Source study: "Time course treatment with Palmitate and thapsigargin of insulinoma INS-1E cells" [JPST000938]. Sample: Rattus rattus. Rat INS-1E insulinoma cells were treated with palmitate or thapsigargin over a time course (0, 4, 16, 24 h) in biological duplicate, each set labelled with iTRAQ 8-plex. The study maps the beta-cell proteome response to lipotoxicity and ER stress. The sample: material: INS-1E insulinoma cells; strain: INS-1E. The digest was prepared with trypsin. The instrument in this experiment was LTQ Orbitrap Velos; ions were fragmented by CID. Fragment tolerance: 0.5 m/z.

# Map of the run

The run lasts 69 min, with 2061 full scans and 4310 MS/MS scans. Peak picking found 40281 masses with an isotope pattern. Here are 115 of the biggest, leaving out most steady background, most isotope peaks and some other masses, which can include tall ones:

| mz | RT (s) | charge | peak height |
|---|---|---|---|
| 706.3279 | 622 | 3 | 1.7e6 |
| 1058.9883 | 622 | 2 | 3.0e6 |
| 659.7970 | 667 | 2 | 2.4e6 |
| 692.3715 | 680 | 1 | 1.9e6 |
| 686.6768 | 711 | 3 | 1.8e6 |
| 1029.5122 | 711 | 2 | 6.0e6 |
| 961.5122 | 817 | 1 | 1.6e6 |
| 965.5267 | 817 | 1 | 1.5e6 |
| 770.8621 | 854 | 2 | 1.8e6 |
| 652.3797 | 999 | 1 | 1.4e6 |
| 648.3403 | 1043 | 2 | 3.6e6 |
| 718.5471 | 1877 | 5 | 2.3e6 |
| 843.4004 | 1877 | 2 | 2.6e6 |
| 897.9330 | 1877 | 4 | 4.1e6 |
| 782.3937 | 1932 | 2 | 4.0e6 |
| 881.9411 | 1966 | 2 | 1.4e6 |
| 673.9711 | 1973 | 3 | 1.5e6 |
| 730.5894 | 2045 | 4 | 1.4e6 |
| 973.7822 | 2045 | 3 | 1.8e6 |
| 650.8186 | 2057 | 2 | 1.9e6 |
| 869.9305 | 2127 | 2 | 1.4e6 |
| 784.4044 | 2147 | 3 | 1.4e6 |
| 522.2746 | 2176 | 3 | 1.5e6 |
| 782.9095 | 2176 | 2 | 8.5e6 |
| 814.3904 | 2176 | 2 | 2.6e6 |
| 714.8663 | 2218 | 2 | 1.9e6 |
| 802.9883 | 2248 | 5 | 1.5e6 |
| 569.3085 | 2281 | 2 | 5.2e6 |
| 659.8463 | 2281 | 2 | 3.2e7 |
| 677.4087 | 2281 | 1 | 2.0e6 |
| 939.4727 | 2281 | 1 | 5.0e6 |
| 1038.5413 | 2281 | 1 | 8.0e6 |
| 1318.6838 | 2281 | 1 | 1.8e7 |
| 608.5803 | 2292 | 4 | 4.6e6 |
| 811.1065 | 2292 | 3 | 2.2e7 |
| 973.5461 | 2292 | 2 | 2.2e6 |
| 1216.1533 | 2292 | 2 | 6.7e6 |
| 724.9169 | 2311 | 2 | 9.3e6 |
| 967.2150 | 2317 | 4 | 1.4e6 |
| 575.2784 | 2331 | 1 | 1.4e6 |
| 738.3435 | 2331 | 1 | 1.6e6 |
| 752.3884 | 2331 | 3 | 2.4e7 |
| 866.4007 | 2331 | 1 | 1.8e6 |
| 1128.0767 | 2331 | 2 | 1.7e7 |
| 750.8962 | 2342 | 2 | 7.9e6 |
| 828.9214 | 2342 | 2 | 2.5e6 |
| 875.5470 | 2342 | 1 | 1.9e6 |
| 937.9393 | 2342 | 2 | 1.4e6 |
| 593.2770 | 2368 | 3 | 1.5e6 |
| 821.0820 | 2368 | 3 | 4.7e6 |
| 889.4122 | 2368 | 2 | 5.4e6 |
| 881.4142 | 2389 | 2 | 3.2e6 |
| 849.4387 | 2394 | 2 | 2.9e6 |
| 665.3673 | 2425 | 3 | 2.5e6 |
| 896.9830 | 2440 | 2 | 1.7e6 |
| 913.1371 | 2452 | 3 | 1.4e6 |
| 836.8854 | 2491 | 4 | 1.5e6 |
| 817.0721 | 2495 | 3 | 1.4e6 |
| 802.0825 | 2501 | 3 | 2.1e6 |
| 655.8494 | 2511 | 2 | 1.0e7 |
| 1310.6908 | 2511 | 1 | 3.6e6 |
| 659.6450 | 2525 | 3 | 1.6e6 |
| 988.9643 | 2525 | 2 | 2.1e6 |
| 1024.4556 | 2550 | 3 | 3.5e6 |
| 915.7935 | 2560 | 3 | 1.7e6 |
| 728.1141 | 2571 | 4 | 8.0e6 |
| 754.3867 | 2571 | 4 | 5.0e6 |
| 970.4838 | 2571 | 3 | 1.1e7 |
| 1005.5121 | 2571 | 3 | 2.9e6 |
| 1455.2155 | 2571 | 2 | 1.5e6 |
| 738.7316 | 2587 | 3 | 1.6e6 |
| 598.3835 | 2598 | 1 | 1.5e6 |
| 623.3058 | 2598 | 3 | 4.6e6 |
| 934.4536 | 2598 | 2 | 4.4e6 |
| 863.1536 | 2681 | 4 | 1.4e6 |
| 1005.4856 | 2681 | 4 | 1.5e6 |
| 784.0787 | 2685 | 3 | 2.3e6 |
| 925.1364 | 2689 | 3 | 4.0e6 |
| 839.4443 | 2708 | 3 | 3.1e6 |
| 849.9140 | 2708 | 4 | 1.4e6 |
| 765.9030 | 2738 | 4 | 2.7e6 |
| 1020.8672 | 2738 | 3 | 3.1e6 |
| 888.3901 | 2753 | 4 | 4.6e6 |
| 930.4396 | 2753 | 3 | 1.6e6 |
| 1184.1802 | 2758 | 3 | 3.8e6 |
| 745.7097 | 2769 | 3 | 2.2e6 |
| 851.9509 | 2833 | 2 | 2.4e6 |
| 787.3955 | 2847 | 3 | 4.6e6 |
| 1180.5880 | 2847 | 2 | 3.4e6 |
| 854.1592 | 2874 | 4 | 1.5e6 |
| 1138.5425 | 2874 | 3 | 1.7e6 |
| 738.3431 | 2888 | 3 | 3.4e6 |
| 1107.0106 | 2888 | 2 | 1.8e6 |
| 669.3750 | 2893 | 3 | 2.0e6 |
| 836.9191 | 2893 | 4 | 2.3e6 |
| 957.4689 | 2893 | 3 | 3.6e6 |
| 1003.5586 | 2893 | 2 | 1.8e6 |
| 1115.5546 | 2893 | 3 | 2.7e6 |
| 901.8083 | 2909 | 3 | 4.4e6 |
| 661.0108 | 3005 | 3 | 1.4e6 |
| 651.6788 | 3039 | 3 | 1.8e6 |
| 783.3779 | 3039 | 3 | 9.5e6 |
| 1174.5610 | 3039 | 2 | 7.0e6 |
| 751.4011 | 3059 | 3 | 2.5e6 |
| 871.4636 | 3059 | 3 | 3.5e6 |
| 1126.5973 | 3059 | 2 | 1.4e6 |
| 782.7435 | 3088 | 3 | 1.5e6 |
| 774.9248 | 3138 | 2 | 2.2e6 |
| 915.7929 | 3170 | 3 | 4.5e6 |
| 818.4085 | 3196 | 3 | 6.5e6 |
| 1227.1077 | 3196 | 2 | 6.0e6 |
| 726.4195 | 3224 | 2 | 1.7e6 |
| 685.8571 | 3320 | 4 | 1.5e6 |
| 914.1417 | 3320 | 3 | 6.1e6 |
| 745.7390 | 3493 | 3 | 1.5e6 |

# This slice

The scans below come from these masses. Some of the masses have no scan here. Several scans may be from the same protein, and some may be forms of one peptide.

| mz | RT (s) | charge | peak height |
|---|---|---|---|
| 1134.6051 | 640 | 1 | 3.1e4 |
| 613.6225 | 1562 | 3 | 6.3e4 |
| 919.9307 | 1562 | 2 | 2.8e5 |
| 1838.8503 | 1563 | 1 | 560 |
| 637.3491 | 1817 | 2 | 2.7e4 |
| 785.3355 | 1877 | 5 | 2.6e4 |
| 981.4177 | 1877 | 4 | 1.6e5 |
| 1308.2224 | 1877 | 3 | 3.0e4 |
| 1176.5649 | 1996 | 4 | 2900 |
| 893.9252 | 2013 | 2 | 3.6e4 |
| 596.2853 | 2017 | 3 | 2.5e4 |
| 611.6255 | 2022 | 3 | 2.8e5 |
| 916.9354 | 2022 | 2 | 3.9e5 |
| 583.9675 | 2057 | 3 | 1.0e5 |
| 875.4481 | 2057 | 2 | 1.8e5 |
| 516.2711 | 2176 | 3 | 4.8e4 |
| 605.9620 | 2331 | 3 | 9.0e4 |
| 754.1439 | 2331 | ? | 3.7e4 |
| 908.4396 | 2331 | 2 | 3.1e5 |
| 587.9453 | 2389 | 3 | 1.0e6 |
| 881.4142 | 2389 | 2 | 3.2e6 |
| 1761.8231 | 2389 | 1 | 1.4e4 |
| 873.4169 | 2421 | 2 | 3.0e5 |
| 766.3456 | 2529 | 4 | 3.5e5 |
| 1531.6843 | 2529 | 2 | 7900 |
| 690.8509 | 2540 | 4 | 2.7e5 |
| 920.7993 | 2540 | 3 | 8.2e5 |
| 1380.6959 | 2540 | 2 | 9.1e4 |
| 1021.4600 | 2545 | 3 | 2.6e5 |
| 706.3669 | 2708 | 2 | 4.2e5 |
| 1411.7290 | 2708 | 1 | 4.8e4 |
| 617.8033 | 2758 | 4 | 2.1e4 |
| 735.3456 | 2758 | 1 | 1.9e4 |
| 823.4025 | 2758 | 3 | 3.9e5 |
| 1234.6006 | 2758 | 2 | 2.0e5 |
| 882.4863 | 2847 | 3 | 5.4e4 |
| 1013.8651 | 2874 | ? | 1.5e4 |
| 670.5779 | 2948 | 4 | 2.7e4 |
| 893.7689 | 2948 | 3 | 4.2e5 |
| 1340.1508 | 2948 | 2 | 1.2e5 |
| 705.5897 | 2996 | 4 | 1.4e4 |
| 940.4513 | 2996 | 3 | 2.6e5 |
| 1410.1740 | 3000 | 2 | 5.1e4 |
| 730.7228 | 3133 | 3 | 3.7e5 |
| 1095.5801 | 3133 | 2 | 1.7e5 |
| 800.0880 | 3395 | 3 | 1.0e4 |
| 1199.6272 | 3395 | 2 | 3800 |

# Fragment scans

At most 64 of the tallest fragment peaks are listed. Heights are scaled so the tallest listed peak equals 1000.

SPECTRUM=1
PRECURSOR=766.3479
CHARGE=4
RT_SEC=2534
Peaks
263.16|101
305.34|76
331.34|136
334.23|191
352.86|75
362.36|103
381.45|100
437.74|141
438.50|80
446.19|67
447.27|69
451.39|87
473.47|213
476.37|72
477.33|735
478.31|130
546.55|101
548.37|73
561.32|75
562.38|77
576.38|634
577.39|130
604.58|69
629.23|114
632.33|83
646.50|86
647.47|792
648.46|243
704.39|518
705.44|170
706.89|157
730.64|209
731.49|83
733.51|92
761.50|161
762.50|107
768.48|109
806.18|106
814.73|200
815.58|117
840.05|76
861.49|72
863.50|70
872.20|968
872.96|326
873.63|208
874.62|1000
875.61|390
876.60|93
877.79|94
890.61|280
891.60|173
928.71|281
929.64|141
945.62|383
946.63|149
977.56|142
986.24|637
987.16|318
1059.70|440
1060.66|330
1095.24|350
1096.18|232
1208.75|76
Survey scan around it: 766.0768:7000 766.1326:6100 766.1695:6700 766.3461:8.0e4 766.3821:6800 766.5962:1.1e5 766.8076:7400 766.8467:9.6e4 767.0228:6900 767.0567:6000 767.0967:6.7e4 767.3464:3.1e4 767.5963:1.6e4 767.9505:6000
Fragment annotation: 331.34 y2 | 334.23 a1 | 352.86 b5^2 | 362.36 b1 | 381.45 b6^2 | 446.19 y3 | 477.33 b2 | 478.31 b2 13C | 548.37 a3 | 576.38 b3 | 577.39 b3 13C | 604.58 b10^2 | 647.47 b4 | 648.46 b4 13C | 704.39 b5 | 705.44 b5 13C | 706.89 y17^3 | 730.64 y18^3 | 733.51 a6 | 761.50 b6 | 806.18 y21^3 or y13-NH3^2 | 814.73 y13^2 | 872.20 y14^2 | 874.62 b7 | 875.61 b7 13C | 928.71 y15^2 | 945.62 b8 | 946.63 b8 13C | 986.24 y16^2 | 1059.70 y17^2 | 1095.24 y18^2 | 1208.75 y21^2
Suggested sequence: [iTRAQ8plex]-GDVAGGLAM[Oxidation]DIDNC[Carbamidomethyl]SVM[Oxidation]AVDC[Carbamidomethyl]EDRR (99%)
Protein: Adaptor protein, phosphotyrosine interacting with PH domain and leucine zipper 1 (Appl1, A0ABK0M7T7, Rattus norvegicus)

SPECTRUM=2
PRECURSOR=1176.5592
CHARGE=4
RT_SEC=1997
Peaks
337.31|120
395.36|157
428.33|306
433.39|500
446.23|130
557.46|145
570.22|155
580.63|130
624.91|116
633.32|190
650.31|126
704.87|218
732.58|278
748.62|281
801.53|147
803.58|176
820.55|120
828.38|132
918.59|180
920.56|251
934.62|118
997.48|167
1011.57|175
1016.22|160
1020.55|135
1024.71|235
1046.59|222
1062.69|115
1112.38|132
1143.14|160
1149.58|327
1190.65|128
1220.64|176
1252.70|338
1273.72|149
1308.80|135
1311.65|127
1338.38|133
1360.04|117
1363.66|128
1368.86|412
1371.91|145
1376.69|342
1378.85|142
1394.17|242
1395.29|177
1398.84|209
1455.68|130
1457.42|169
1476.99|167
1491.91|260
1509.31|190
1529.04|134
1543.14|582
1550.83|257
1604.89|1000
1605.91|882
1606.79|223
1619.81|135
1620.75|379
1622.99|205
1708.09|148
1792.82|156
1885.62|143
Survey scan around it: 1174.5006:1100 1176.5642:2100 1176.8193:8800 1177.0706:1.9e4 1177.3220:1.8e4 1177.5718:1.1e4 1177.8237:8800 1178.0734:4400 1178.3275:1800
Fragment annotation: none made
Suggested sequence: no confident match

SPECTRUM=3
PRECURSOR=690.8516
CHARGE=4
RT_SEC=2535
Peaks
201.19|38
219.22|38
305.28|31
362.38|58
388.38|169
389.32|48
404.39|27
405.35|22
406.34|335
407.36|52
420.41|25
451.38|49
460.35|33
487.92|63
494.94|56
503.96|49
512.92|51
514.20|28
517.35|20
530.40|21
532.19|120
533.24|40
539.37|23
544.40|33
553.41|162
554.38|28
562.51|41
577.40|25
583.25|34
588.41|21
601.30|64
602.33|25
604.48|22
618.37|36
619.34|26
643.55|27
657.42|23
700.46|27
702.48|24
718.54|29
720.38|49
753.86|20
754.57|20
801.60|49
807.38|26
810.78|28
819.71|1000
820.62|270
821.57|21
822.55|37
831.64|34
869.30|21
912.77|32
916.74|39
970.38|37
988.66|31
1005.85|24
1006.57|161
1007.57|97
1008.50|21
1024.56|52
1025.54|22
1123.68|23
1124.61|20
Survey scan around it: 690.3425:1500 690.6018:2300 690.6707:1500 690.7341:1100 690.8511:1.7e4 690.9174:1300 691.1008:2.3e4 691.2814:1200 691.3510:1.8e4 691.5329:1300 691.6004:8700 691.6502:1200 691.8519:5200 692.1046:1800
Fragment annotation: 406.34 b1 | 407.36 b1 13C | 553.41 b8-H2O^2 | 618.37 b3 | 657.42 b4-H2O | 720.38 y7 | 807.38 y8 | 819.71 y13^2 | 822.55 b5 | 912.77 y15^2 | 1006.57 b7-H2O | 1007.57 b7-H2O 13C | 1024.56 b7 | 1025.54 b7 13C | 1123.68 b8 | 1124.61 b8 13C
Suggested sequence: [iTRAQ8plex]-TPDGFDSVPLK[iTRAQ8plex]TSSGGPDM[Oxidation]DL (90%)
Protein: Endosome/lysosome-associated apoptosis and autophagy regulator 1 (Elapor1, B2RYC5, Rattus norvegicus)

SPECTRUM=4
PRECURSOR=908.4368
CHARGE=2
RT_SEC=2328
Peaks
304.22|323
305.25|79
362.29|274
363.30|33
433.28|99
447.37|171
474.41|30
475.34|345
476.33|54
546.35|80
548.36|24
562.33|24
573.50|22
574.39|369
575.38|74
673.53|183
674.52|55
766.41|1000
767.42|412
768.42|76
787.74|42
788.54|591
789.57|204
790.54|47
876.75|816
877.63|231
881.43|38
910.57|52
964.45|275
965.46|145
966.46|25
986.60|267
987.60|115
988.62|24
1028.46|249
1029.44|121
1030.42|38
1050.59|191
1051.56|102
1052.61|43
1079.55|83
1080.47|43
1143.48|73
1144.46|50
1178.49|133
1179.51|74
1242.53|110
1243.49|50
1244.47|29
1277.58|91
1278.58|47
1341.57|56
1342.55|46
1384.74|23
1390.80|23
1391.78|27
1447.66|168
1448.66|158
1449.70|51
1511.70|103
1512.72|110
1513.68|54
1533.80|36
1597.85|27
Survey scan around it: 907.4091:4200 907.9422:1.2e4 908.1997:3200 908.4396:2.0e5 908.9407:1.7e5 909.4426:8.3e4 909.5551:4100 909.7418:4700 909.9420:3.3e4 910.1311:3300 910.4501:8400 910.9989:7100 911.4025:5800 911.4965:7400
Fragment annotation: 304.22 y2 | 362.29 b1 | 363.30 b1 13C | 433.28 y3 | 447.37 a2 | 475.34 b2 | 476.33 b2 13C | 546.35 a3 | 562.33 y4 | 574.39 b3 | 575.38 b3 13C | 673.53 b4 | 674.52 b4 13C | 766.41 y6 | 767.42 y6 13C | 788.54 b5 | 789.57 b5 13C | 881.43 y7 | 1028.46 y8 | 1029.44 y8 13C | 1050.59 b7 | 1051.56 b7 13C | 1079.55 a8 | 1143.48 y9 | 1144.46 y9 13C | 1242.53 y10 | 1243.49 y10 13C | 1341.57 y11 | 1342.55 y11 13C | 1512.72 b11 | 1513.68 b11 13C
Suggested sequence: [iTRAQ8plex]-GLVVDM[Oxidation]DGFEEER (99%)
Protein: Alanine--tRNA ligase, cytoplasmic (Aars1, P50475, Rattus norvegicus)

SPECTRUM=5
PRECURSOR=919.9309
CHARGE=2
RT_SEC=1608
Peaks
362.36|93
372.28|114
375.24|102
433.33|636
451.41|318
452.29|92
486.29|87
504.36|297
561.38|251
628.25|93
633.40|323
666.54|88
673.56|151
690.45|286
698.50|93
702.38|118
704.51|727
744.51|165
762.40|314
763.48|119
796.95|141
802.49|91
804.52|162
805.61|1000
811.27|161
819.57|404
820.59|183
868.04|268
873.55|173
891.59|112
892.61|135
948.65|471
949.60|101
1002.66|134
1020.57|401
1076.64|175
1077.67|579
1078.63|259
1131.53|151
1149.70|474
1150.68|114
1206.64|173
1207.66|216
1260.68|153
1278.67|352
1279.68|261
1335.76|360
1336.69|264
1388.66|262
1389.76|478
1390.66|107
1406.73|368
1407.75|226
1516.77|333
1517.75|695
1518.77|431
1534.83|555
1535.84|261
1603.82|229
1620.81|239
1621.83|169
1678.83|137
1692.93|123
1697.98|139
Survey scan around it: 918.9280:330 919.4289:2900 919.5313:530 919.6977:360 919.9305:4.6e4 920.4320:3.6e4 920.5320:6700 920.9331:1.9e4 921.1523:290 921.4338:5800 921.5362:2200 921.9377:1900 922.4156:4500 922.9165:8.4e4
Fragment annotation: 375.24 y3 | 433.33 b1 | 504.36 y4 | 561.38 b2 | 633.40 y5 | 673.56 b3-NH3 | 690.45 b3 | 744.51 y6-H2O | 762.40 y6 | 763.48 y6 13C | 802.49 b4-NH3 | 819.57 b4 | 820.59 b4 13C | 873.55 y7-H2O | 891.59 y7 | 948.65 b5 | 949.60 b5 13C | 1002.66 y8-H2O | 1020.57 y8 | 1077.67 b6 | 1078.63 b6 13C | 1149.70 y9 | 1150.68 y9 13C | 1206.64 b7 | 1260.68 y10-H2O | 1278.67 y10 | 1279.68 y10 13C | 1335.76 b8 | 1336.69 b8 13C | 1388.66 y11-H2O | 1406.73 y11 | 1407.75 y11 13C | 1603.82 b10-NH3 | 1620.81 b10 | 1621.83 b10 13C
Suggested sequence: [iTRAQ8plex]-QQEEEEEEERLS (99%)
Protein: Chromogranin-A (Chga, P10354, Rattus norvegicus)

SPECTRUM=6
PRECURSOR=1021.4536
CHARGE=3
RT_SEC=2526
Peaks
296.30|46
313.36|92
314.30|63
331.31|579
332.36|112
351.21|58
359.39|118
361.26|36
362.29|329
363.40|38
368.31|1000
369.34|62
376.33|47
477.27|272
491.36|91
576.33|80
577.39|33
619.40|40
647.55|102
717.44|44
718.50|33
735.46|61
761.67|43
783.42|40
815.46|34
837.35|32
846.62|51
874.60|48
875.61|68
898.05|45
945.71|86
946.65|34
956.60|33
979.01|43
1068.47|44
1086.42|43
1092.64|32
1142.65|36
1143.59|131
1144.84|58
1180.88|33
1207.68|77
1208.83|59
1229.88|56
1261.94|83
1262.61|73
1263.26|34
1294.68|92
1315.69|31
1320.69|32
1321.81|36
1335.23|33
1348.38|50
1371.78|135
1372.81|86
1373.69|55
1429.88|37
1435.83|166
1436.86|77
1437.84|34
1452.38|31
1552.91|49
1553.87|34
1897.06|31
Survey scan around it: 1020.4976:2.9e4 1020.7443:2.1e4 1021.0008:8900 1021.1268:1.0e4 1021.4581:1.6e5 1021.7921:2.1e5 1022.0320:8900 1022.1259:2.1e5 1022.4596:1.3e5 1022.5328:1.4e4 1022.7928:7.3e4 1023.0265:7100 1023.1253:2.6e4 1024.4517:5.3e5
The same neutral mass as scan 1, at another charge and at about the same time. Shared peaks include that scan's b1, b2, b3, b4, b6, b7, b8 and y2.
Fragment annotation: 313.36 y2-H2O | 331.31 y2 | 362.29 b1 | 363.40 b1 13C | 368.31 y5^2 | 477.27 b2 | 576.33 b3 | 577.39 b3 13C | 647.55 b4 | 717.44 y5-H2O | 735.46 y5 | 761.67 b6 | 874.60 b7 | 945.71 b8 | 946.65 b8 13C | 1092.64 b9 | 1142.65 y19-H2O^2 | 1207.68 b10 | 1320.69 b11 | 1435.83 b12 | 1436.86 b12 13C
Suggested sequence: [iTRAQ8plex]-GDVAGGLAM[Oxidation]DIDNC[Carbamidomethyl]SVM[Oxidation]AVDC[Carbamidomethyl]EDRR (99%)
Protein: Adaptor protein, phosphotyrosine interacting with PH domain and leucine zipper 1 (Appl1, A0ABK0M7T7, Rattus norvegicus)

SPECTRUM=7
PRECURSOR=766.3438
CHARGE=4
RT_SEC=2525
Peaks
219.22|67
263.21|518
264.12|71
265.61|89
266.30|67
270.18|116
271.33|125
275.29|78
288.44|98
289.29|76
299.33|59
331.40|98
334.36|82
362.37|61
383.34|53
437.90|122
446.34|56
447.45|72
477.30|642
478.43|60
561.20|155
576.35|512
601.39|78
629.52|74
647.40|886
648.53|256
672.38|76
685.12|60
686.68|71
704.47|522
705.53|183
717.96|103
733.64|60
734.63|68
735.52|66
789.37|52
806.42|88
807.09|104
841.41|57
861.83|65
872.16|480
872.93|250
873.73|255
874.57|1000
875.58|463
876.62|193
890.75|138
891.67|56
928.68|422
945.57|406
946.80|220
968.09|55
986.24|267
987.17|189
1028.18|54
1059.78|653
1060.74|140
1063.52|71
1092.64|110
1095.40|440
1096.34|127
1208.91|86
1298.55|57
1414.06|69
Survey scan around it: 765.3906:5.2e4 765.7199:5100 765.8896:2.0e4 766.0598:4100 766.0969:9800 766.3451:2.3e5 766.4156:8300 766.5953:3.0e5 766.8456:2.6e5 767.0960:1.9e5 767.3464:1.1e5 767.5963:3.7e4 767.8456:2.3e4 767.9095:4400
The same neutral mass as scan 6, at another charge and at about the same time. Recurring here: scan 6's b1, b2, b3, b4, b7, b8, b9 and y2.
Fragment annotation: 288.44 y4^2 | 331.40 y2 | 334.36 a1 | 362.37 b1 | 437.90 b7^2 | 446.34 y3 | 477.30 b2 | 478.43 b2 13C | 576.35 b3 | 647.40 b4 | 648.53 b4 13C | 704.47 b5 | 705.53 b5 13C | 872.16 y14^2 | 874.57 b7 | 875.58 b7 13C | 928.68 y15^2 | 945.57 b8 | 986.24 y16^2 | 1059.78 y17^2 | 1092.64 b9 | 1095.40 y18^2 | 1208.91 y21^2
Suggested sequence: [iTRAQ8plex]-GDVAGGLAM[Oxidation]DIDNC[Carbamidomethyl]SVM[Oxidation]AVDC[Carbamidomethyl]EDRR (99%)
Protein: Adaptor protein, phosphotyrosine interacting with PH domain and leucine zipper 1 (Appl1, A0ABK0M7T7, Rattus norvegicus)

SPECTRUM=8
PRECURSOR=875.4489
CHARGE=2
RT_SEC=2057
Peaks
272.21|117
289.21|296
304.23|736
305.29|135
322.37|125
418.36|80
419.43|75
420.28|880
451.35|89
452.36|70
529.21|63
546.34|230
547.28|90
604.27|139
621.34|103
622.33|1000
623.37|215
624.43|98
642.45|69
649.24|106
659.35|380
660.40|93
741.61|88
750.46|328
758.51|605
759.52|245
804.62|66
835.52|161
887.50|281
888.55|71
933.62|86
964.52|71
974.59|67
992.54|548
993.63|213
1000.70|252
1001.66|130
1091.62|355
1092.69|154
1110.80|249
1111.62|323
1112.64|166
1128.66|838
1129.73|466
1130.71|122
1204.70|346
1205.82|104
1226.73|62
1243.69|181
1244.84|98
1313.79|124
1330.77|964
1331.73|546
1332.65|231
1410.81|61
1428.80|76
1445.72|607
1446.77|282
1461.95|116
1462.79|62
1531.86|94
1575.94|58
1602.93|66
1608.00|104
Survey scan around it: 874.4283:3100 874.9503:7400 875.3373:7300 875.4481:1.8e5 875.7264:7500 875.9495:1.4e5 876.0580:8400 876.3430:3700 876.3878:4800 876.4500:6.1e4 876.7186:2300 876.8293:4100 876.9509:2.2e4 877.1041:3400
Fragment annotation: 272.21 y2-NH3 | 289.21 y2 | 418.36 y3 | 420.28 b1 | 529.21 y4-NH3 | 546.34 y4 | 547.28 y4 13C | 604.27 b3-H2O | 622.33 b3 | 623.37 b3 13C | 642.45 y5-NH3 | 659.35 y5 | 660.40 y5 13C | 750.46 b4 | 758.51 y6 | 759.52 y6 13C | 835.52 a5 | 887.50 y7 | 888.55 y7 13C | 964.52 a6 | 974.59 b6-H2O | 992.54 b6 | 993.63 b6 13C | 1000.70 y8 | 1001.66 y8 13C | 1091.62 b7 | 1092.69 b7 13C | 1111.62 y9-NH3 | 1112.64 y9-NH3 13C | 1128.66 y9 | 1129.73 y9 13C | 1204.70 b8 | 1205.82 b8 13C | 1226.73 y10-NH3 | 1243.69 y10 | 1244.84 y10 13C | 1313.79 y11-NH3 | 1330.77 y11 | 1331.73 y11 13C | 1575.94 b11
Suggested sequence: [iTRAQ8plex]-DSDQLEVIQENR (99%)
Protein: E3 ubiquitin-protein ligase UBR4 (Ubr4, Q2TL32, Rattus norvegicus)

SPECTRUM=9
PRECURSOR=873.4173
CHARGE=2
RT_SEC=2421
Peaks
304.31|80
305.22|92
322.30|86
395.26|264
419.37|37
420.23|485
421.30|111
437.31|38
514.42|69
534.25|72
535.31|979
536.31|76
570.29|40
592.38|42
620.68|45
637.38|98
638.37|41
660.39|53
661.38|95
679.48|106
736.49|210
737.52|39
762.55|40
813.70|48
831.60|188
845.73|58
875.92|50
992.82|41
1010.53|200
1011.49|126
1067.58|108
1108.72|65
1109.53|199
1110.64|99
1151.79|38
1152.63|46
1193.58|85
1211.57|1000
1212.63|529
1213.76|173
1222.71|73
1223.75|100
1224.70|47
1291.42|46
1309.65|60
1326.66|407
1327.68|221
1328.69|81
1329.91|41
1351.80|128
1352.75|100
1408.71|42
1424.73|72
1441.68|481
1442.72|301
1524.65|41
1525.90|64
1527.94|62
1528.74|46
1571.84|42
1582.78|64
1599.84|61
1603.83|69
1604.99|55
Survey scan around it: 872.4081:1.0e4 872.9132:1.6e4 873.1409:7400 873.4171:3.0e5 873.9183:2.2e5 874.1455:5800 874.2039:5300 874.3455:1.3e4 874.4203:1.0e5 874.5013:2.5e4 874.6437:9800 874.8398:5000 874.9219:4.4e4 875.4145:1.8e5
Fragment annotation: 395.26 y3 | 420.23 b1 | 421.30 b1 13C | 534.25 y8^2 | 535.31 b2 | 536.31 b2 13C | 592.38 b3 | 637.38 y5 | 638.37 y5 13C | 661.38 b4-H2O | 679.48 b4 | 736.49 y6 | 737.52 y6 13C | 1010.53 b6 | 1011.49 b6 13C | 1067.58 y8 | 1109.53 b7 | 1110.64 b7 13C | 1193.58 y10-H2O | 1211.57 y10 | 1212.63 y10 13C | 1222.71 b8 | 1309.65 y11-NH3 | 1326.66 y11 | 1327.68 y11 13C | 1351.80 b9 | 1352.75 b9 13C | 1408.71 b10 | 1571.84 b11
Suggested sequence: [iTRAQ8plex]-DDGSW[Oxidation]EVIEGYR (75%)
Protein: Glutamate dehydrogenase 1, mitochondrial (Glud1, P10860, Rattus norvegicus), if the peptide is right

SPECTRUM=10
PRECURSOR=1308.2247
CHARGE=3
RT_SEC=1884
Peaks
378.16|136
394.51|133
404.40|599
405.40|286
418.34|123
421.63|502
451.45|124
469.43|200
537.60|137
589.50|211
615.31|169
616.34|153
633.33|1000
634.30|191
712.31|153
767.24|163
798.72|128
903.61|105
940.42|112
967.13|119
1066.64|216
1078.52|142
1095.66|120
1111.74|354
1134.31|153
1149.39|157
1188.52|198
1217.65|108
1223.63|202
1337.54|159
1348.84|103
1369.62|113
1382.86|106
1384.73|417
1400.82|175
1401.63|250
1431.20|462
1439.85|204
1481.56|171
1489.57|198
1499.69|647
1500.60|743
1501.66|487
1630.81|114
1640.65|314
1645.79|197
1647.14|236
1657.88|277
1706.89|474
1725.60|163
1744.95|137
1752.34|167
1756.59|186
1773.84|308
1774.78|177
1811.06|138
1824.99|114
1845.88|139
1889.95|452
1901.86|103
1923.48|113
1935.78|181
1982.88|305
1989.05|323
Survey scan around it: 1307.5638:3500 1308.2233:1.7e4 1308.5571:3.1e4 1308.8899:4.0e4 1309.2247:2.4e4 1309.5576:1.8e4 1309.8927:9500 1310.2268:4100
Fragment annotation: 404.40 b1 | 451.45 y1 | 615.31 b3-H2O | 633.33 b3 | 634.30 b3 13C | 1111.74 y6 | 1223.63 y7-NH3 | 1382.86 y8-H2O | 1384.73 b9 | 1400.82 y8 | 1499.69 b10 or y9 | 1640.65 b12-NH3 | 1645.79 y25^2 | 1657.88 y11 or b12 | 1744.95 y12 | 1901.86 b14
Suggested sequence: [iTRAQ8plex]-VNDGVC[Carbamidomethyl]DC[Carbamidomethyl]C[Carbamidomethyl]DGTDEYNSGTVC[Carbamidomethyl]ENTC[Carbamidomethyl]REK[iTRAQ8plex] (90%)
Protein: Glucosidase 2 subunit beta (Prkcsh, F7EM53, Rattus norvegicus)

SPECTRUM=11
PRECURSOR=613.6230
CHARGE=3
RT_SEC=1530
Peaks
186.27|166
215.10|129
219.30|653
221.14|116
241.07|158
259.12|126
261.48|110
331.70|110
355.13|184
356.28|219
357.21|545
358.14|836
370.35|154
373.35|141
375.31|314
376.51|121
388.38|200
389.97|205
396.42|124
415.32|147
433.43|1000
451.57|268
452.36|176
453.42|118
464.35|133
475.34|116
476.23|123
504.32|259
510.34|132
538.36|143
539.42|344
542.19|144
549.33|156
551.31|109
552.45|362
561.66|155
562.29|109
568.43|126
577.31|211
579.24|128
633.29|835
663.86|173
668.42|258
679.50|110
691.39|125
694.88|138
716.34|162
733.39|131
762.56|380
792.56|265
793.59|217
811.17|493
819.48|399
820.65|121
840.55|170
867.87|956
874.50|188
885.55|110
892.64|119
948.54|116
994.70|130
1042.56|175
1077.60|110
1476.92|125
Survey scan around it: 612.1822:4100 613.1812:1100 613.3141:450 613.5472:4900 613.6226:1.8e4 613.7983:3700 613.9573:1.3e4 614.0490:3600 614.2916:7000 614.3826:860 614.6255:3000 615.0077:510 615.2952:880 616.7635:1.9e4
Same neutral mass as scan 5, at another charge. Shared peaks include scan 5's b1, b4, b5, b6, y3, y4, y5 and y6.
Fragment annotation: 219.30 y2 | 375.31 y3 | 433.43 b1 | 504.32 y4 | 539.42 b6^2 | 633.29 y5 | 668.42 b8^2 | 762.56 y6 | 811.17 b10^2 | 819.48 b4 | 820.65 b4 13C | 867.87 b11^2 | 948.54 b5 | 1077.60 b6
Suggested sequence: [iTRAQ8plex]-QQEEEEEEERLS (99%)
Protein: Chromogranin-A (Chga, P10354, Rattus norvegicus)

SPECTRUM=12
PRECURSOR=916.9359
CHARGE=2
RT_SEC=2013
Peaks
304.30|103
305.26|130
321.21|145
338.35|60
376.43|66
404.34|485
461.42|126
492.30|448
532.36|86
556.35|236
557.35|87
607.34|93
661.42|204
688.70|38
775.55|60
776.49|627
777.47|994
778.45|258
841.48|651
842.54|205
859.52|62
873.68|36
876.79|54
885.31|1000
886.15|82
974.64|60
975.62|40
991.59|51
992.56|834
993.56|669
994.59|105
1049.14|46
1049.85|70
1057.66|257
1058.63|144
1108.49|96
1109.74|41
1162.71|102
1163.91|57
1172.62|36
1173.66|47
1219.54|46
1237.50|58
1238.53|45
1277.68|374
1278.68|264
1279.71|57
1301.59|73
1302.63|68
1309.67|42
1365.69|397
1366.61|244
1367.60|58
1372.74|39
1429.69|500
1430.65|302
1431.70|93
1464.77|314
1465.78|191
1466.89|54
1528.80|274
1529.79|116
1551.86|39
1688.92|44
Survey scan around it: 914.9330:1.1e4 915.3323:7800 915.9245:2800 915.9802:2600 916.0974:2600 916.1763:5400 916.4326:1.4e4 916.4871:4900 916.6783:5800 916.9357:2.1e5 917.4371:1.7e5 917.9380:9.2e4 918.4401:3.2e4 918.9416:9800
Fragment annotation: 321.21 y2-NH3 | 338.35 y2 | 376.43 a1 | 404.34 b1 | 461.42 b2 | 532.36 b3 | 556.35 y4 | 557.35 y4 13C | 661.42 b4 | 776.49 b5 | 841.48 y7 | 842.54 y7 13C | 859.52 b6-H2O | 974.64 b7-H2O | 975.62 b7-H2O 13C | 992.56 b7 | 993.56 b7 13C | 1057.66 y9 | 1058.63 y9 13C | 1162.71 b9 | 1163.91 b9 13C | 1172.62 y10 | 1277.68 b10 | 1278.68 b10 13C | 1301.59 y11 | 1302.63 y11 13C | 1372.74 y12 | 1429.69 y13 | 1430.65 y13 13C
Suggested sequence: [iTRAQ8plex]-VGAEDTDGIDM[Oxidation]AYR (99%)
Protein: Alanine--tRNA ligase, cytoplasmic (Aars1, P50475, Rattus norvegicus)

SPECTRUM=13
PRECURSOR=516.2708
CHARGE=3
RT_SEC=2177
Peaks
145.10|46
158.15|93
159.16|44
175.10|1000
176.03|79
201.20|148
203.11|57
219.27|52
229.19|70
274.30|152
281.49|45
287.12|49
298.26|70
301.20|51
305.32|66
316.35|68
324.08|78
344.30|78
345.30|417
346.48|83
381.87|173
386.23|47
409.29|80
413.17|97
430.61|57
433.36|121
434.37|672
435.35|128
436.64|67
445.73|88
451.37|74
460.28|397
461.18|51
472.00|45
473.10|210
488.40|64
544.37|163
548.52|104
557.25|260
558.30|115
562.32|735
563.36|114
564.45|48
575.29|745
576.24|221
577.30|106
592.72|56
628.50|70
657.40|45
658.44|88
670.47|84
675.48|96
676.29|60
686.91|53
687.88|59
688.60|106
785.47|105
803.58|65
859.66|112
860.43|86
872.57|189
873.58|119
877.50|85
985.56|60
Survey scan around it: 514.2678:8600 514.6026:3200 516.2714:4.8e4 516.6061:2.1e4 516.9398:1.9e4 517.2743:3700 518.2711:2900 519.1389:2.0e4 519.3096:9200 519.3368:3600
Fragment annotation: 158.15 y1-NH3 | 175.10 y1 | 274.30 y2 | 345.30 y3 | 434.37 b1 | 435.35 b1 13C | 460.28 y4 | 461.18 y4 13C | 544.37 b7^2 or b2-H2O | 548.52 y10-H2O^2 | 557.25 y10^2 or y5-H2O | 562.32 b2 | 563.36 b2 13C | 575.29 y5 | 576.24 y5 13C | 628.50 b9-H2O^2 | 657.40 b3-H2O | 658.44 b3-NH3 | 670.47 y6-H2O | 675.48 b3 | 686.91 b10^2 | 688.60 y6 | 785.47 y7 | 859.66 b5 | 872.57 y8 | 873.58 y8 13C | 985.56 y9
Suggested sequence: [iTRAQ8plex]-EQISD[Dehydrated]IDDAVR (55%); or [iTRAQ8plex]-EQISDID[Dehydrated]DAVR (15%); or [iTRAQ8plex]-EQIS[Dehydrated]DIDDAVR (10%)
Protein: Activated RNA polymerase II transcriptional coactivator p15 (Sub1, Q63396, Rattus norvegicus), if the peptide is right

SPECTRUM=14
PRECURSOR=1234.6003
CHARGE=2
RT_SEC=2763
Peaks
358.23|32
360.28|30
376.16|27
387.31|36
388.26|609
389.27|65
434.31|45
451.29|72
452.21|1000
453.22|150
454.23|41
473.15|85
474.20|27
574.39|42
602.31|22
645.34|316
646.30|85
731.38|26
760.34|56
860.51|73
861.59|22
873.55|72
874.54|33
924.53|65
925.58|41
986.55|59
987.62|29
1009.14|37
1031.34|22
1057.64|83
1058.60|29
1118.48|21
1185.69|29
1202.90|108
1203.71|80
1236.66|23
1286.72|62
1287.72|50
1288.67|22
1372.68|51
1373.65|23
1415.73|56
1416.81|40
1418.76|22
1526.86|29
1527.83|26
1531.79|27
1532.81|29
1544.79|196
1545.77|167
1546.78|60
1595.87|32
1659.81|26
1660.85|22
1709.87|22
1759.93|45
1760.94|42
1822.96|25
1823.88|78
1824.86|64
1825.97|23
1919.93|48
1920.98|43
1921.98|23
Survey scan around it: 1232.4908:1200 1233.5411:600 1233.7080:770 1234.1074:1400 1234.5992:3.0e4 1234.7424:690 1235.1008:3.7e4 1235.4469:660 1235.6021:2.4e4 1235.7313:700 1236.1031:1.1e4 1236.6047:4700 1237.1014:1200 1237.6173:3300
Fragment annotation: 358.23 y3-NH3 | 452.21 b1 | 453.22 b1 13C | 574.39 y5 | 645.34 y6 | 760.34 y7 | 873.55 y8 | 874.54 y8 13C | 924.53 b5 | 925.58 b5 13C | 986.55 y9 | 987.62 y9 13C | 1009.14 y18^2 | 1057.64 y10 | 1058.60 y10 13C | 1185.69 y11 | 1286.72 y12 | 1287.72 y12 13C | 1415.73 y13 | 1416.81 y13 13C | 1526.86 y14-H2O | 1544.79 y14 | 1545.77 y14 13C | 1595.87 b11 | 1659.81 y15 | 1660.85 y15 13C | 1822.96 y16 | 1823.88 b13 | 1824.86 b13 13C | 1919.93 y17 | 1920.98 y17 13C
Suggested sequence: [iTRAQ8plex]-M[Oxidation]PPYDEETQAIIDAAQEAR (99%)
Protein: Glucosidase 2 subunit beta (Prkcsh, F7EM53, Rattus norvegicus)

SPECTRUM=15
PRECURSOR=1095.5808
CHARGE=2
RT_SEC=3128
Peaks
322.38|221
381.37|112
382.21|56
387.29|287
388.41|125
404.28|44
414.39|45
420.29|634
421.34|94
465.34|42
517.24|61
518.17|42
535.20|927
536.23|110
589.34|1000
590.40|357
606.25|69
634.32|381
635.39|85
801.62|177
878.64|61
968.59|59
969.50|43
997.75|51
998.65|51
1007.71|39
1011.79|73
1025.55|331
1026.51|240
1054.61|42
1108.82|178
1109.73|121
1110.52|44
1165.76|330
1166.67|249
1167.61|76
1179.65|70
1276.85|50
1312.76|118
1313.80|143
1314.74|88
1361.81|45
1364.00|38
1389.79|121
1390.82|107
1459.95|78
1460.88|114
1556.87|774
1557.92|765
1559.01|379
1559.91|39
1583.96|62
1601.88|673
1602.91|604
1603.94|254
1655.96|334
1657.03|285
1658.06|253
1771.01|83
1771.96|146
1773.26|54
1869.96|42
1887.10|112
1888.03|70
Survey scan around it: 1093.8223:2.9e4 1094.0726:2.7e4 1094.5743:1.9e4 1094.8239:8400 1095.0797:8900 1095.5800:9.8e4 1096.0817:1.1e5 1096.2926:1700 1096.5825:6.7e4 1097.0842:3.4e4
Fragment annotation: 322.38 y2 | 404.28 y3-NH3 | 420.29 b1 | 517.24 b2-H2O | 535.20 b2 | 536.23 b2 13C | 589.34 y5 | 590.40 y5 13C | 606.25 a3 | 634.32 b3 | 635.39 b3 13C | 801.62 y7 | 878.64 b5 | 997.75 a6 | 1007.71 b6-H2O | 1011.79 y9 | 1025.55 b6 | 1026.51 b6 13C | 1054.61 a7 | 1108.82 y10 | 1109.73 y10 13C | 1165.76 y11 | 1166.67 y11 13C | 1179.65 b8 | 1276.85 b9 | 1312.76 y12 | 1361.81 a10 | 1389.79 b10 | 1390.82 b10 13C | 1459.95 y13 | 1556.87 y14 | 1557.92 y14 13C | 1583.96 b12-H2O | 1601.88 b12 | 1602.91 b12 13C | 1655.96 y15 | 1657.03 y15 13C | 1771.01 y16
Suggested sequence: [iTRAQ8plex]-DDVPFFGPPLPDPAVFR (99%)
Protein: Rap1 GTPase-activating protein (Rap1gap, A0A8I5ZN32, Rattus norvegicus)

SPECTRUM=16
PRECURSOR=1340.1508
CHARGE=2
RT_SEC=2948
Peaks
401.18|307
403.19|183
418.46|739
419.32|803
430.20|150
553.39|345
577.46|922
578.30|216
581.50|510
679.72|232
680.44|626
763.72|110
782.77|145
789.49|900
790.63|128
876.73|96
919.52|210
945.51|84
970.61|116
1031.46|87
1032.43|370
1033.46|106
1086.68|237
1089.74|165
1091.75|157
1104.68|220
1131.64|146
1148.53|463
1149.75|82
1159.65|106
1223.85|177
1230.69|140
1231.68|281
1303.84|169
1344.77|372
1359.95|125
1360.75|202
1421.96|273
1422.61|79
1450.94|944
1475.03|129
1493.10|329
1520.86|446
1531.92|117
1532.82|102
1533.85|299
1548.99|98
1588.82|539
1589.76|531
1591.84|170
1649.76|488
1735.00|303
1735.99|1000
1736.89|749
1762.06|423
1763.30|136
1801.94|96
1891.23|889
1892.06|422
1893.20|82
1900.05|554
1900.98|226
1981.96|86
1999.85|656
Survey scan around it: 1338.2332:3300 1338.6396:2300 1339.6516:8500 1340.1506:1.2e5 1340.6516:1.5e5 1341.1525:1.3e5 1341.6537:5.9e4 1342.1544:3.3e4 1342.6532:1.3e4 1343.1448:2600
Fragment annotation: 418.46 b1 | 553.39 a2 | 577.46 y4 | 578.30 y4 13C | 581.50 b2 | 680.44 y12^2 or b3 | 763.72 b4-H2O | 789.49 y6 | 790.63 y6 13C | 1091.75 b6 | 1131.64 y20^2 | 1159.65 y10 | 1230.69 y11 | 1520.86 b11 | 1531.92 y14 | 1532.82 y14 13C | 1588.82 y15 | 1589.76 y15 13C | 1591.84 b12 | 1735.99 y16 | 1736.89 y16 13C | 1762.06 b14 | 1981.96 y18-H2O | 1999.85 y18
Suggested sequence: [iTRAQ8plex]-LYVTYFGGDEAAGLEPDLEC[Carbamidomethyl]R (99%)
Protein: Alanine--tRNA ligase, cytoplasmic (Aars1, P50475, Rattus norvegicus)

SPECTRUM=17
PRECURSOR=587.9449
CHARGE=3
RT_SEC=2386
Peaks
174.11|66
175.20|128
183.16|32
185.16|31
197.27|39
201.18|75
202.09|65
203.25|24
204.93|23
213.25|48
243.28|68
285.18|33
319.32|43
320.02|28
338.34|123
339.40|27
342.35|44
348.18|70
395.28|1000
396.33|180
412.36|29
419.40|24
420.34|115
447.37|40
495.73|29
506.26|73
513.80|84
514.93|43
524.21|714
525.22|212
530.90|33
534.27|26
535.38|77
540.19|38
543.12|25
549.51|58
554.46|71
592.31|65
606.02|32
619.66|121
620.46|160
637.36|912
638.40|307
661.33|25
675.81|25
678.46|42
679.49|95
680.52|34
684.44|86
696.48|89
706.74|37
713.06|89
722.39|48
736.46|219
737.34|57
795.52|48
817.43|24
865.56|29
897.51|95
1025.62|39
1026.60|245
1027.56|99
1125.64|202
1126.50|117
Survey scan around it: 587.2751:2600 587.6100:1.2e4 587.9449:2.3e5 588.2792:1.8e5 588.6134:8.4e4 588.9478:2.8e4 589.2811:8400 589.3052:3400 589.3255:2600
Fragment annotation: 175.20 y1 | 319.32 y5^2 | 338.34 y2 | 395.28 y3 | 396.33 y3 13C | 420.34 b1 | 513.80 b6^2 | 524.21 y4 | 525.22 y4 13C | 535.38 b2 | 592.31 b3 | 637.36 y5 | 638.40 y5 13C | 679.49 b4 | 680.52 b4 13C | 684.44 b9^2 | 713.06 b10^2 | 736.46 y6 | 737.34 y6 13C | 865.56 y7 | 897.51 b5 | 1026.60 b6 | 1027.56 b6 13C | 1125.64 b7 | 1126.50 b7 13C
Suggested sequence: [iTRAQ8plex]-DDGSW[Dioxidation]EVIEGYR (90%)
Protein: Glutamate dehydrogenase 1, mitochondrial (Glud1, P10860, Rattus norvegicus)

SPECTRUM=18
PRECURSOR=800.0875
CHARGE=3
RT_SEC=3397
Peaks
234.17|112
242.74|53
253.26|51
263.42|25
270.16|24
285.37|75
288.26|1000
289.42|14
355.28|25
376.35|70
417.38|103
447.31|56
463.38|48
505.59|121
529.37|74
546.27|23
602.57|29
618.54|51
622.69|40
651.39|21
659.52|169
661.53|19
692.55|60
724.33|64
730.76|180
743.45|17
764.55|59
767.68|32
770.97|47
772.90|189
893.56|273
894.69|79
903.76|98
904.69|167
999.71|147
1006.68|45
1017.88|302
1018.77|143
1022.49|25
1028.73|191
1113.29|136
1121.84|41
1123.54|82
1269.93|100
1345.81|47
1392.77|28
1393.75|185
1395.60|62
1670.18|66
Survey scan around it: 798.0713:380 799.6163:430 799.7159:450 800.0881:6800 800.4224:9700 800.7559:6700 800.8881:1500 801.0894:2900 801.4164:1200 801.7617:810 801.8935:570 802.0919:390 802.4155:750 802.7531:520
Fragment annotation: 288.26 y2 | 417.38 y3 | 447.31 y7^2 | 546.27 y4 | 659.52 y5 | 730.76 y6 | 893.56 y7 | 894.69 y7 13C | 904.69 b7 | 999.71 b8-H2O | 1006.68 y8 | 1017.88 b8 | 1018.77 b8 13C | 1121.84 y9 | 1392.77 b11
Suggested sequence: [iTRAQ8plex]-GAGGEDLIM[Oxidation]LDIYAIEELR (99%)
Protein: Alanine--tRNA ligase, cytoplasmic (Aars1, P50475, Rattus norvegicus)

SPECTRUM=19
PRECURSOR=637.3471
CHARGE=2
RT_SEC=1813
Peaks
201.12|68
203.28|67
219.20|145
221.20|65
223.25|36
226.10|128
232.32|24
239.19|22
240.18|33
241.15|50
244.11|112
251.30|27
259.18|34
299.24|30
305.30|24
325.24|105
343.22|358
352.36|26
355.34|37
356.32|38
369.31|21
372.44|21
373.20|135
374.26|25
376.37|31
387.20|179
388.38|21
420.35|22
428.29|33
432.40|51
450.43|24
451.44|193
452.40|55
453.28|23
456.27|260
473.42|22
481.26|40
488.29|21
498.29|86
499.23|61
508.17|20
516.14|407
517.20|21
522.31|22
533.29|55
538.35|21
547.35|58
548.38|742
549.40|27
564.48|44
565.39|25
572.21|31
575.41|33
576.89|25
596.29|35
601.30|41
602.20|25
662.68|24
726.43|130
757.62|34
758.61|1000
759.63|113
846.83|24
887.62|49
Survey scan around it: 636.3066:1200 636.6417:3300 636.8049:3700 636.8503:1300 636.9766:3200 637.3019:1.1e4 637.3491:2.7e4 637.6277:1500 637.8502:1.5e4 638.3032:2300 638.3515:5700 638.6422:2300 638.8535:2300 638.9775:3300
Fragment annotation: 240.18 b2-H2O | 241.15 b2-NH3 | 387.20 b3 | 388.38 b3 13C | 451.44 y1 | 452.40 y1 13C | 488.29 a4 | 498.29 b4-H2O | 516.14 b4 | 517.20 b4 13C | 548.38 y2 | 549.40 y2 13C | 596.29 b5-NH3 | 726.43 b6 | 758.61 y4 | 759.63 y4 13C | 887.62 y5
Suggested sequence: [Acetyl]-TNEEPLPK[iTRAQ8plex] (40%)
Protein: Pre-mRNA-splicing regulator WTAP (Wtap, A0A8I5XW36, Rattus norvegicus), if the peptide is right

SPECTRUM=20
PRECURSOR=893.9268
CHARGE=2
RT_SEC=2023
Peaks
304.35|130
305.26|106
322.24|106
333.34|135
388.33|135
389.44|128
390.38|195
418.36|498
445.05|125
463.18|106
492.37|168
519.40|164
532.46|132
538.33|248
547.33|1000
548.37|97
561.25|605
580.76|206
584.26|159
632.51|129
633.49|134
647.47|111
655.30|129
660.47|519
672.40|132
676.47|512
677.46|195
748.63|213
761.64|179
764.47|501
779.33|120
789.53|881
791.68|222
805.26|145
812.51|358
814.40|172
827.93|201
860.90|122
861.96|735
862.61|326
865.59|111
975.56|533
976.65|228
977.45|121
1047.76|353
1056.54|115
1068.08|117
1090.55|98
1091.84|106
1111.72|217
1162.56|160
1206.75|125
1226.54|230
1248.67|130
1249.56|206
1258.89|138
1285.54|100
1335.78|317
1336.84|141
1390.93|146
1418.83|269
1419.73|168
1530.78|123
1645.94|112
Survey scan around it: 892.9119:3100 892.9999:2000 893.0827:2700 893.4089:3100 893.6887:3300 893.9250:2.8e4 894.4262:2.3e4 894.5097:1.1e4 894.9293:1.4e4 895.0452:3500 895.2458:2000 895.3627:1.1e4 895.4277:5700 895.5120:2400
Fragment annotation: 333.34 y3 | 561.25 y5 | 676.47 y6 | 677.46 y6 13C | 791.68 y7 | 812.51 b5 | 862.61 y8 | 975.56 y9 | 976.65 y9 13C | 1090.55 y10 | 1111.72 b8 | 1226.54 b9 | 1248.67 y12 | 1335.78 y13 | 1336.84 y13 13C
Suggested sequence: [iTRAQ8plex]-M[Oxidation]SGTDLADDVEASR (99%)
Protein: Regulator of G-protein signaling 3 (Rgs3, P49797, Rattus norvegicus)

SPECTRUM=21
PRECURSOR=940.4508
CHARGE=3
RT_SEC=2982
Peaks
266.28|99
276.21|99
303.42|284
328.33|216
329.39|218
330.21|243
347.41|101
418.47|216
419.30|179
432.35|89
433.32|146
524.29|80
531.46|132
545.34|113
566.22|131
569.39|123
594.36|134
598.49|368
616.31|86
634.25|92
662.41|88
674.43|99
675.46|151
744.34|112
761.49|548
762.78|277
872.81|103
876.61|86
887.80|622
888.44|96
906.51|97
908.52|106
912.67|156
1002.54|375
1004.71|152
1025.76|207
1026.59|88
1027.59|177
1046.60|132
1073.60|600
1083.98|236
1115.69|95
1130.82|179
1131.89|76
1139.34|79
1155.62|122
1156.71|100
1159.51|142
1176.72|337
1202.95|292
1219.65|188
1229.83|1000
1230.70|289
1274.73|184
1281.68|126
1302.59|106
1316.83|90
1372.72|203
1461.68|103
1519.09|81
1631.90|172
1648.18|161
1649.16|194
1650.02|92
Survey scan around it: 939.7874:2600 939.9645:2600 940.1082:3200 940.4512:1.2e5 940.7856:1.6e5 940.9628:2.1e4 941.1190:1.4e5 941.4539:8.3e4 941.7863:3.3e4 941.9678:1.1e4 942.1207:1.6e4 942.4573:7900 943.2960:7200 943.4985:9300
Fragment annotation: 303.42 y2 | 418.47 b1 | 432.35 y3 | 531.46 b2 | 545.34 y4 | 674.43 y5 | 761.49 y6 | 887.80 b5 | 906.51 y7-H2O | 1002.54 b6 | 1025.76 y8 | 1026.59 y8 13C | 1073.60 b16^2 or b7 | 1130.82 b8 | 1131.89 b8 13C | 1155.62 y9-NH3 | 1156.71 y9-NH3 13C | 1229.83 b9 | 1230.70 b9 13C | 1519.09 b11
Suggested sequence: [iTRAQ8plex]-ILNEIDAGVC[Carbamidomethyl]EEM[Oxidation]TYSEIEQR (99%)
Protein: 6-phosphofructo-2-kinase/fructose-2,6-bisphosphatase 2 (Pfkfb2, Q9JJH5, Rattus norvegicus)

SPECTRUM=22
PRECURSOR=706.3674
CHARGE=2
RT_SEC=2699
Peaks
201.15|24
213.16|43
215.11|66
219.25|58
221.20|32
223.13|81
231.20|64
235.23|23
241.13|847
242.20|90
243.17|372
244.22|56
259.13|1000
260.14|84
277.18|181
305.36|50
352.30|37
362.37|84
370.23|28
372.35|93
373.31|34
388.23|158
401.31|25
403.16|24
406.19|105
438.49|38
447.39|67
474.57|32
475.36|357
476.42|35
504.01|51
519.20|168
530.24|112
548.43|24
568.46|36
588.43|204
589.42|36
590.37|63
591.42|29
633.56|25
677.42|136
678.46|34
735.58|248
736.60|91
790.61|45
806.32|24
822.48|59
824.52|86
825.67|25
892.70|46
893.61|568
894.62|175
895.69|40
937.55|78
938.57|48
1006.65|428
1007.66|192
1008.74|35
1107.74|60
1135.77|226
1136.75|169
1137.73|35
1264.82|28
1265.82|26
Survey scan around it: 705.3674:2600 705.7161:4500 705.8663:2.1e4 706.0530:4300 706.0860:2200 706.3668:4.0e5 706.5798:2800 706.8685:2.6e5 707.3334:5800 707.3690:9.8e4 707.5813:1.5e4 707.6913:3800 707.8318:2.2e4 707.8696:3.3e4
Fragment annotation: 259.13 y2-H2O | 277.18 y2 | 362.37 b1 | 388.23 y3-H2O | 406.19 y3 | 447.39 a2 | 475.36 b2 | 476.42 b2 13C | 519.20 y4 | 588.43 b3 | 589.42 b3 13C | 590.37 y5 | 591.42 y5 13C | 677.42 y6 | 678.46 y6 13C | 735.58 b4 | 736.60 b4 13C | 806.32 y7-H2O | 822.48 b5 | 824.52 y7 | 825.67 y7 13C | 893.61 b6 | 894.62 b6 13C | 937.55 y8 | 938.57 y8 13C | 1006.65 b7 | 1007.66 b7 13C | 1107.74 a8 | 1135.77 b8 | 1136.75 b8 13C | 1264.82 b9 | 1265.82 b9 13C
Suggested sequence: [iTRAQ8plex]-GILM[Oxidation]SALEEE (99%)
Protein: Phosphatidate cytidylyltransferase 2 (Cds2, Q91XU8, Rattus norvegicus)

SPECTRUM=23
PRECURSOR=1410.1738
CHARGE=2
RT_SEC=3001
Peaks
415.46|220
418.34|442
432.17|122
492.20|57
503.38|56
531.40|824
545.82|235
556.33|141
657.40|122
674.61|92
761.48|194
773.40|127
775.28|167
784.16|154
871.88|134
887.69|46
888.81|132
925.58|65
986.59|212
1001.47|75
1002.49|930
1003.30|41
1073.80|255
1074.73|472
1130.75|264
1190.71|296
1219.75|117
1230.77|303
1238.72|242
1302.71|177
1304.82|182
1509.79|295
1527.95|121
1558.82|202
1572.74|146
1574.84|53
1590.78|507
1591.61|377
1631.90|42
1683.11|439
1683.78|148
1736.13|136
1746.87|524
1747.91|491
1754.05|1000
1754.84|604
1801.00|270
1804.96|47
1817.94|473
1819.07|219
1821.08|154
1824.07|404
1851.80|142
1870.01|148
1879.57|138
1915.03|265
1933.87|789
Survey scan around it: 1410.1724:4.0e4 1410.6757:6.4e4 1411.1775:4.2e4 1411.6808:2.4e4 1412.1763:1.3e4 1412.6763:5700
The same neutral mass as scan 21, in a different charge state and at about the same time. Shared peaks include scan 21's b1, b2, b5, b6, b8, y3, y5 and y6.
Fragment annotation: 418.34 b1 | 432.17 y3 | 503.38 a2 | 531.40 b2 | 657.40 y5-NH3 | 674.61 y5 | 761.48 y6 | 887.69 b5 | 1002.49 b6 | 1003.30 b6 13C | 1073.80 b7 | 1130.75 b8 | 1572.74 y12-H2O | 1590.78 y12 | 1591.61 y12 13C | 1746.87 y14 | 1747.91 y14 13C | 1817.94 y15 | 1819.07 y15 13C | 1915.03 y16-H2O
Suggested sequence: [iTRAQ8plex]-ILNEIDAGVC[Carbamidomethyl]EEM[Oxidation]TYSEIEQR (99%)
Protein: 6-phosphofructo-2-kinase/fructose-2,6-bisphosphatase 2 (Pfkfb2, Q9JJH5, Rattus norvegicus)

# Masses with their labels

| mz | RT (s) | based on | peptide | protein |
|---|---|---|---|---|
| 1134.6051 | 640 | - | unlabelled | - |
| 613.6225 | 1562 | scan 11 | [iTRAQ8plex]-QQEEEEEEERLS | Chga |
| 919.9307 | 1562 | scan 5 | [iTRAQ8plex]-QQEEEEEEERLS | Chga |
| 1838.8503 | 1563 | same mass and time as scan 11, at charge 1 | [iTRAQ8plex]-QQEEEEEEERLS | Chga |
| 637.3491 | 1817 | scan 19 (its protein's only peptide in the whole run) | [Acetyl]-TNEEPLPK[iTRAQ8plex] (only a guess) | Wtap, if the peptide is right (rests on one peptide) |
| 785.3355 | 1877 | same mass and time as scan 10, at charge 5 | [iTRAQ8plex]-VNDGVC[Carbamidomethyl]DC[Carbamidomethyl]C[Carbamidomethyl]DGTDEYNSGTVC[Carbamidomethyl]ENTC[Carbamidomethyl]REK[iTRAQ8plex] | Prkcsh |
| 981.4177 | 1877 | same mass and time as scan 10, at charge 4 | [iTRAQ8plex]-VNDGVC[Carbamidomethyl]DC[Carbamidomethyl]C[Carbamidomethyl]DGTDEYNSGTVC[Carbamidomethyl]ENTC[Carbamidomethyl]REK[iTRAQ8plex] | Prkcsh |
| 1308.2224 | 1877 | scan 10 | [iTRAQ8plex]-VNDGVC[Carbamidomethyl]DC[Carbamidomethyl]C[Carbamidomethyl]DGTDEYNSGTVC[Carbamidomethyl]ENTC[Carbamidomethyl]REK[iTRAQ8plex] | Prkcsh |
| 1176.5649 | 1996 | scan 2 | unlabelled | - |
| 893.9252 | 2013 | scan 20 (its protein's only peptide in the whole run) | [iTRAQ8plex]-M[Oxidation]SGTDLADDVEASR | Rgs3 (rests on one peptide) |
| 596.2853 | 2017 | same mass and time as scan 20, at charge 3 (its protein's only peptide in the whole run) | [iTRAQ8plex]-M[Oxidation]SGTDLADDVEASR | Rgs3 (rests on one peptide) |
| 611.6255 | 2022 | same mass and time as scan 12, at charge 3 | [iTRAQ8plex]-VGAEDTDGIDM[Oxidation]AYR | Aars1 |
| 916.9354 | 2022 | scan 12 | [iTRAQ8plex]-VGAEDTDGIDM[Oxidation]AYR | Aars1 |
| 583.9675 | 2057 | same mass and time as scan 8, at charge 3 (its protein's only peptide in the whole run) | [iTRAQ8plex]-DSDQLEVIQENR | Ubr4 (rests on one peptide) |
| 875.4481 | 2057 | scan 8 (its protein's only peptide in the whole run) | [iTRAQ8plex]-DSDQLEVIQENR | Ubr4 (rests on one peptide) |
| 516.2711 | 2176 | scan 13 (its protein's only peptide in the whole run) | [iTRAQ8plex]-EQISD[Dehydrated]IDDAVR (uncertain) | Sub1, if the peptide is right (rests on one peptide) |
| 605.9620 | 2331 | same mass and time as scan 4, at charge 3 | [iTRAQ8plex]-GLVVDM[Oxidation]DGFEEER | Aars1 |
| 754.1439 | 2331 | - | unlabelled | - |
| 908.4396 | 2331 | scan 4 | [iTRAQ8plex]-GLVVDM[Oxidation]DGFEEER | Aars1 |
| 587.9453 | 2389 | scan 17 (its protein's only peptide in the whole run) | [iTRAQ8plex]-DDGSW[Dioxidation]EVIEGYR | Glud1 (rests on one peptide) |
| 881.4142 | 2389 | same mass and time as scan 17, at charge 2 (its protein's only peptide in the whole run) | [iTRAQ8plex]-DDGSW[Dioxidation]EVIEGYR | Glud1 (rests on one peptide) |
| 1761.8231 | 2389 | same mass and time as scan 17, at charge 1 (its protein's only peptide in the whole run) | [iTRAQ8plex]-DDGSW[Dioxidation]EVIEGYR | Glud1 (rests on one peptide) |
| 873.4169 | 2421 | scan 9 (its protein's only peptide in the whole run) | [iTRAQ8plex]-DDGSW[Oxidation]EVIEGYR (uncertain) | Glud1, if the peptide is right (rests on one peptide) |
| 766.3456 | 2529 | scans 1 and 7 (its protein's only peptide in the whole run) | [iTRAQ8plex]-GDVAGGLAM[Oxidation]DIDNC[Carbamidomethyl]SVM[Oxidation]AVDC[Carbamidomethyl]EDRR | Appl1 (rests on one peptide) |
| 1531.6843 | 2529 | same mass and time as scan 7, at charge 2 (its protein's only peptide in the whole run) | [iTRAQ8plex]-GDVAGGLAM[Oxidation]DIDNC[Carbamidomethyl]SVM[Oxidation]AVDC[Carbamidomethyl]EDRR | Appl1 (rests on one peptide) |
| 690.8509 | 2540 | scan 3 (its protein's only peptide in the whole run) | [iTRAQ8plex]-TPDGFDSVPLK[iTRAQ8plex]TSSGGPDM[Oxidation]DL | Elapor1 (rests on one peptide) |
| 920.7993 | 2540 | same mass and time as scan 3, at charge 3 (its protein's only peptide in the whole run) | [iTRAQ8plex]-TPDGFDSVPLK[iTRAQ8plex]TSSGGPDM[Oxidation]DL | Elapor1 (rests on one peptide) |
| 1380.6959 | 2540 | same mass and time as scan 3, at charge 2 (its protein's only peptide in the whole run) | [iTRAQ8plex]-TPDGFDSVPLK[iTRAQ8plex]TSSGGPDM[Oxidation]DL | Elapor1 (rests on one peptide) |
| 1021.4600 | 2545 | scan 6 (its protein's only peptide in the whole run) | [iTRAQ8plex]-GDVAGGLAM[Oxidation]DIDNC[Carbamidomethyl]SVM[Oxidation]AVDC[Carbamidomethyl]EDRR | Appl1 (rests on one peptide) |
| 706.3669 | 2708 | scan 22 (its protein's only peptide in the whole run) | [iTRAQ8plex]-GILM[Oxidation]SALEEE | Cds2 (rests on one peptide) |
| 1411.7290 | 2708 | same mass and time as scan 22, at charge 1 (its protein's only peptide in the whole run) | [iTRAQ8plex]-GILM[Oxidation]SALEEE | Cds2 (rests on one peptide) |
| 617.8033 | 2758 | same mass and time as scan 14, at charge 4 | [iTRAQ8plex]-M[Oxidation]PPYDEETQAIIDAAQEAR | Prkcsh |
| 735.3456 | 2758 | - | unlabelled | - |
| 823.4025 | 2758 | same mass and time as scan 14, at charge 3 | [iTRAQ8plex]-M[Oxidation]PPYDEETQAIIDAAQEAR | Prkcsh |
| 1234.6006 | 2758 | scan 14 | [iTRAQ8plex]-M[Oxidation]PPYDEETQAIIDAAQEAR | Prkcsh |
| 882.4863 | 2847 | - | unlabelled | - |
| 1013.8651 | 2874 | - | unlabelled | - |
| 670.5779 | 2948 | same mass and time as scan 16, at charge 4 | [iTRAQ8plex]-LYVTYFGGDEAAGLEPDLEC[Carbamidomethyl]R | Aars1 |
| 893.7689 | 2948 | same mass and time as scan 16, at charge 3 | [iTRAQ8plex]-LYVTYFGGDEAAGLEPDLEC[Carbamidomethyl]R | Aars1 |
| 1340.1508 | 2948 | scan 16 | [iTRAQ8plex]-LYVTYFGGDEAAGLEPDLEC[Carbamidomethyl]R | Aars1 |
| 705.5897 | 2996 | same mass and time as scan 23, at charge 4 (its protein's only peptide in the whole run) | [iTRAQ8plex]-ILNEIDAGVC[Carbamidomethyl]EEM[Oxidation]TYSEIEQR | Pfkfb2 (rests on one peptide) |
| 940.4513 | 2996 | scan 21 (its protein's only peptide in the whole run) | [iTRAQ8plex]-ILNEIDAGVC[Carbamidomethyl]EEM[Oxidation]TYSEIEQR | Pfkfb2 (rests on one peptide) |
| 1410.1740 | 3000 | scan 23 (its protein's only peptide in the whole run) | [iTRAQ8plex]-ILNEIDAGVC[Carbamidomethyl]EEM[Oxidation]TYSEIEQR | Pfkfb2 (rests on one peptide) |
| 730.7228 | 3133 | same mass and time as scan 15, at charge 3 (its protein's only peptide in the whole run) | [iTRAQ8plex]-DDVPFFGPPLPDPAVFR | Rap1gap (rests on one peptide) |
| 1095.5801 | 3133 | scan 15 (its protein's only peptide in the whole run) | [iTRAQ8plex]-DDVPFFGPPLPDPAVFR | Rap1gap (rests on one peptide) |
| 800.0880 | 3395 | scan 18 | [iTRAQ8plex]-GAGGEDLIM[Oxidation]LDIYAIEELR | Aars1 |
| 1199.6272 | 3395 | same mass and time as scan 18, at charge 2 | [iTRAQ8plex]-GAGGEDLIM[Oxidation]LDIYAIEELR | Aars1 |

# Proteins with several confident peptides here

- Scans 4, 12, 16 and 18: 4 peptides of Alanine--tRNA ligase, cytoplasmic (Aars1, P50475, Rattus norvegicus). These scans cover residues 133-153, 283-296, 433-445 and 456-474 of its 968 residues.
- Scans 10 and 14: 2 peptides of Glucosidase 2 subunit beta (Prkcsh, F7EM53, Rattus norvegicus). These scans cover residues 91-118 and 353-371 of its 525 residues.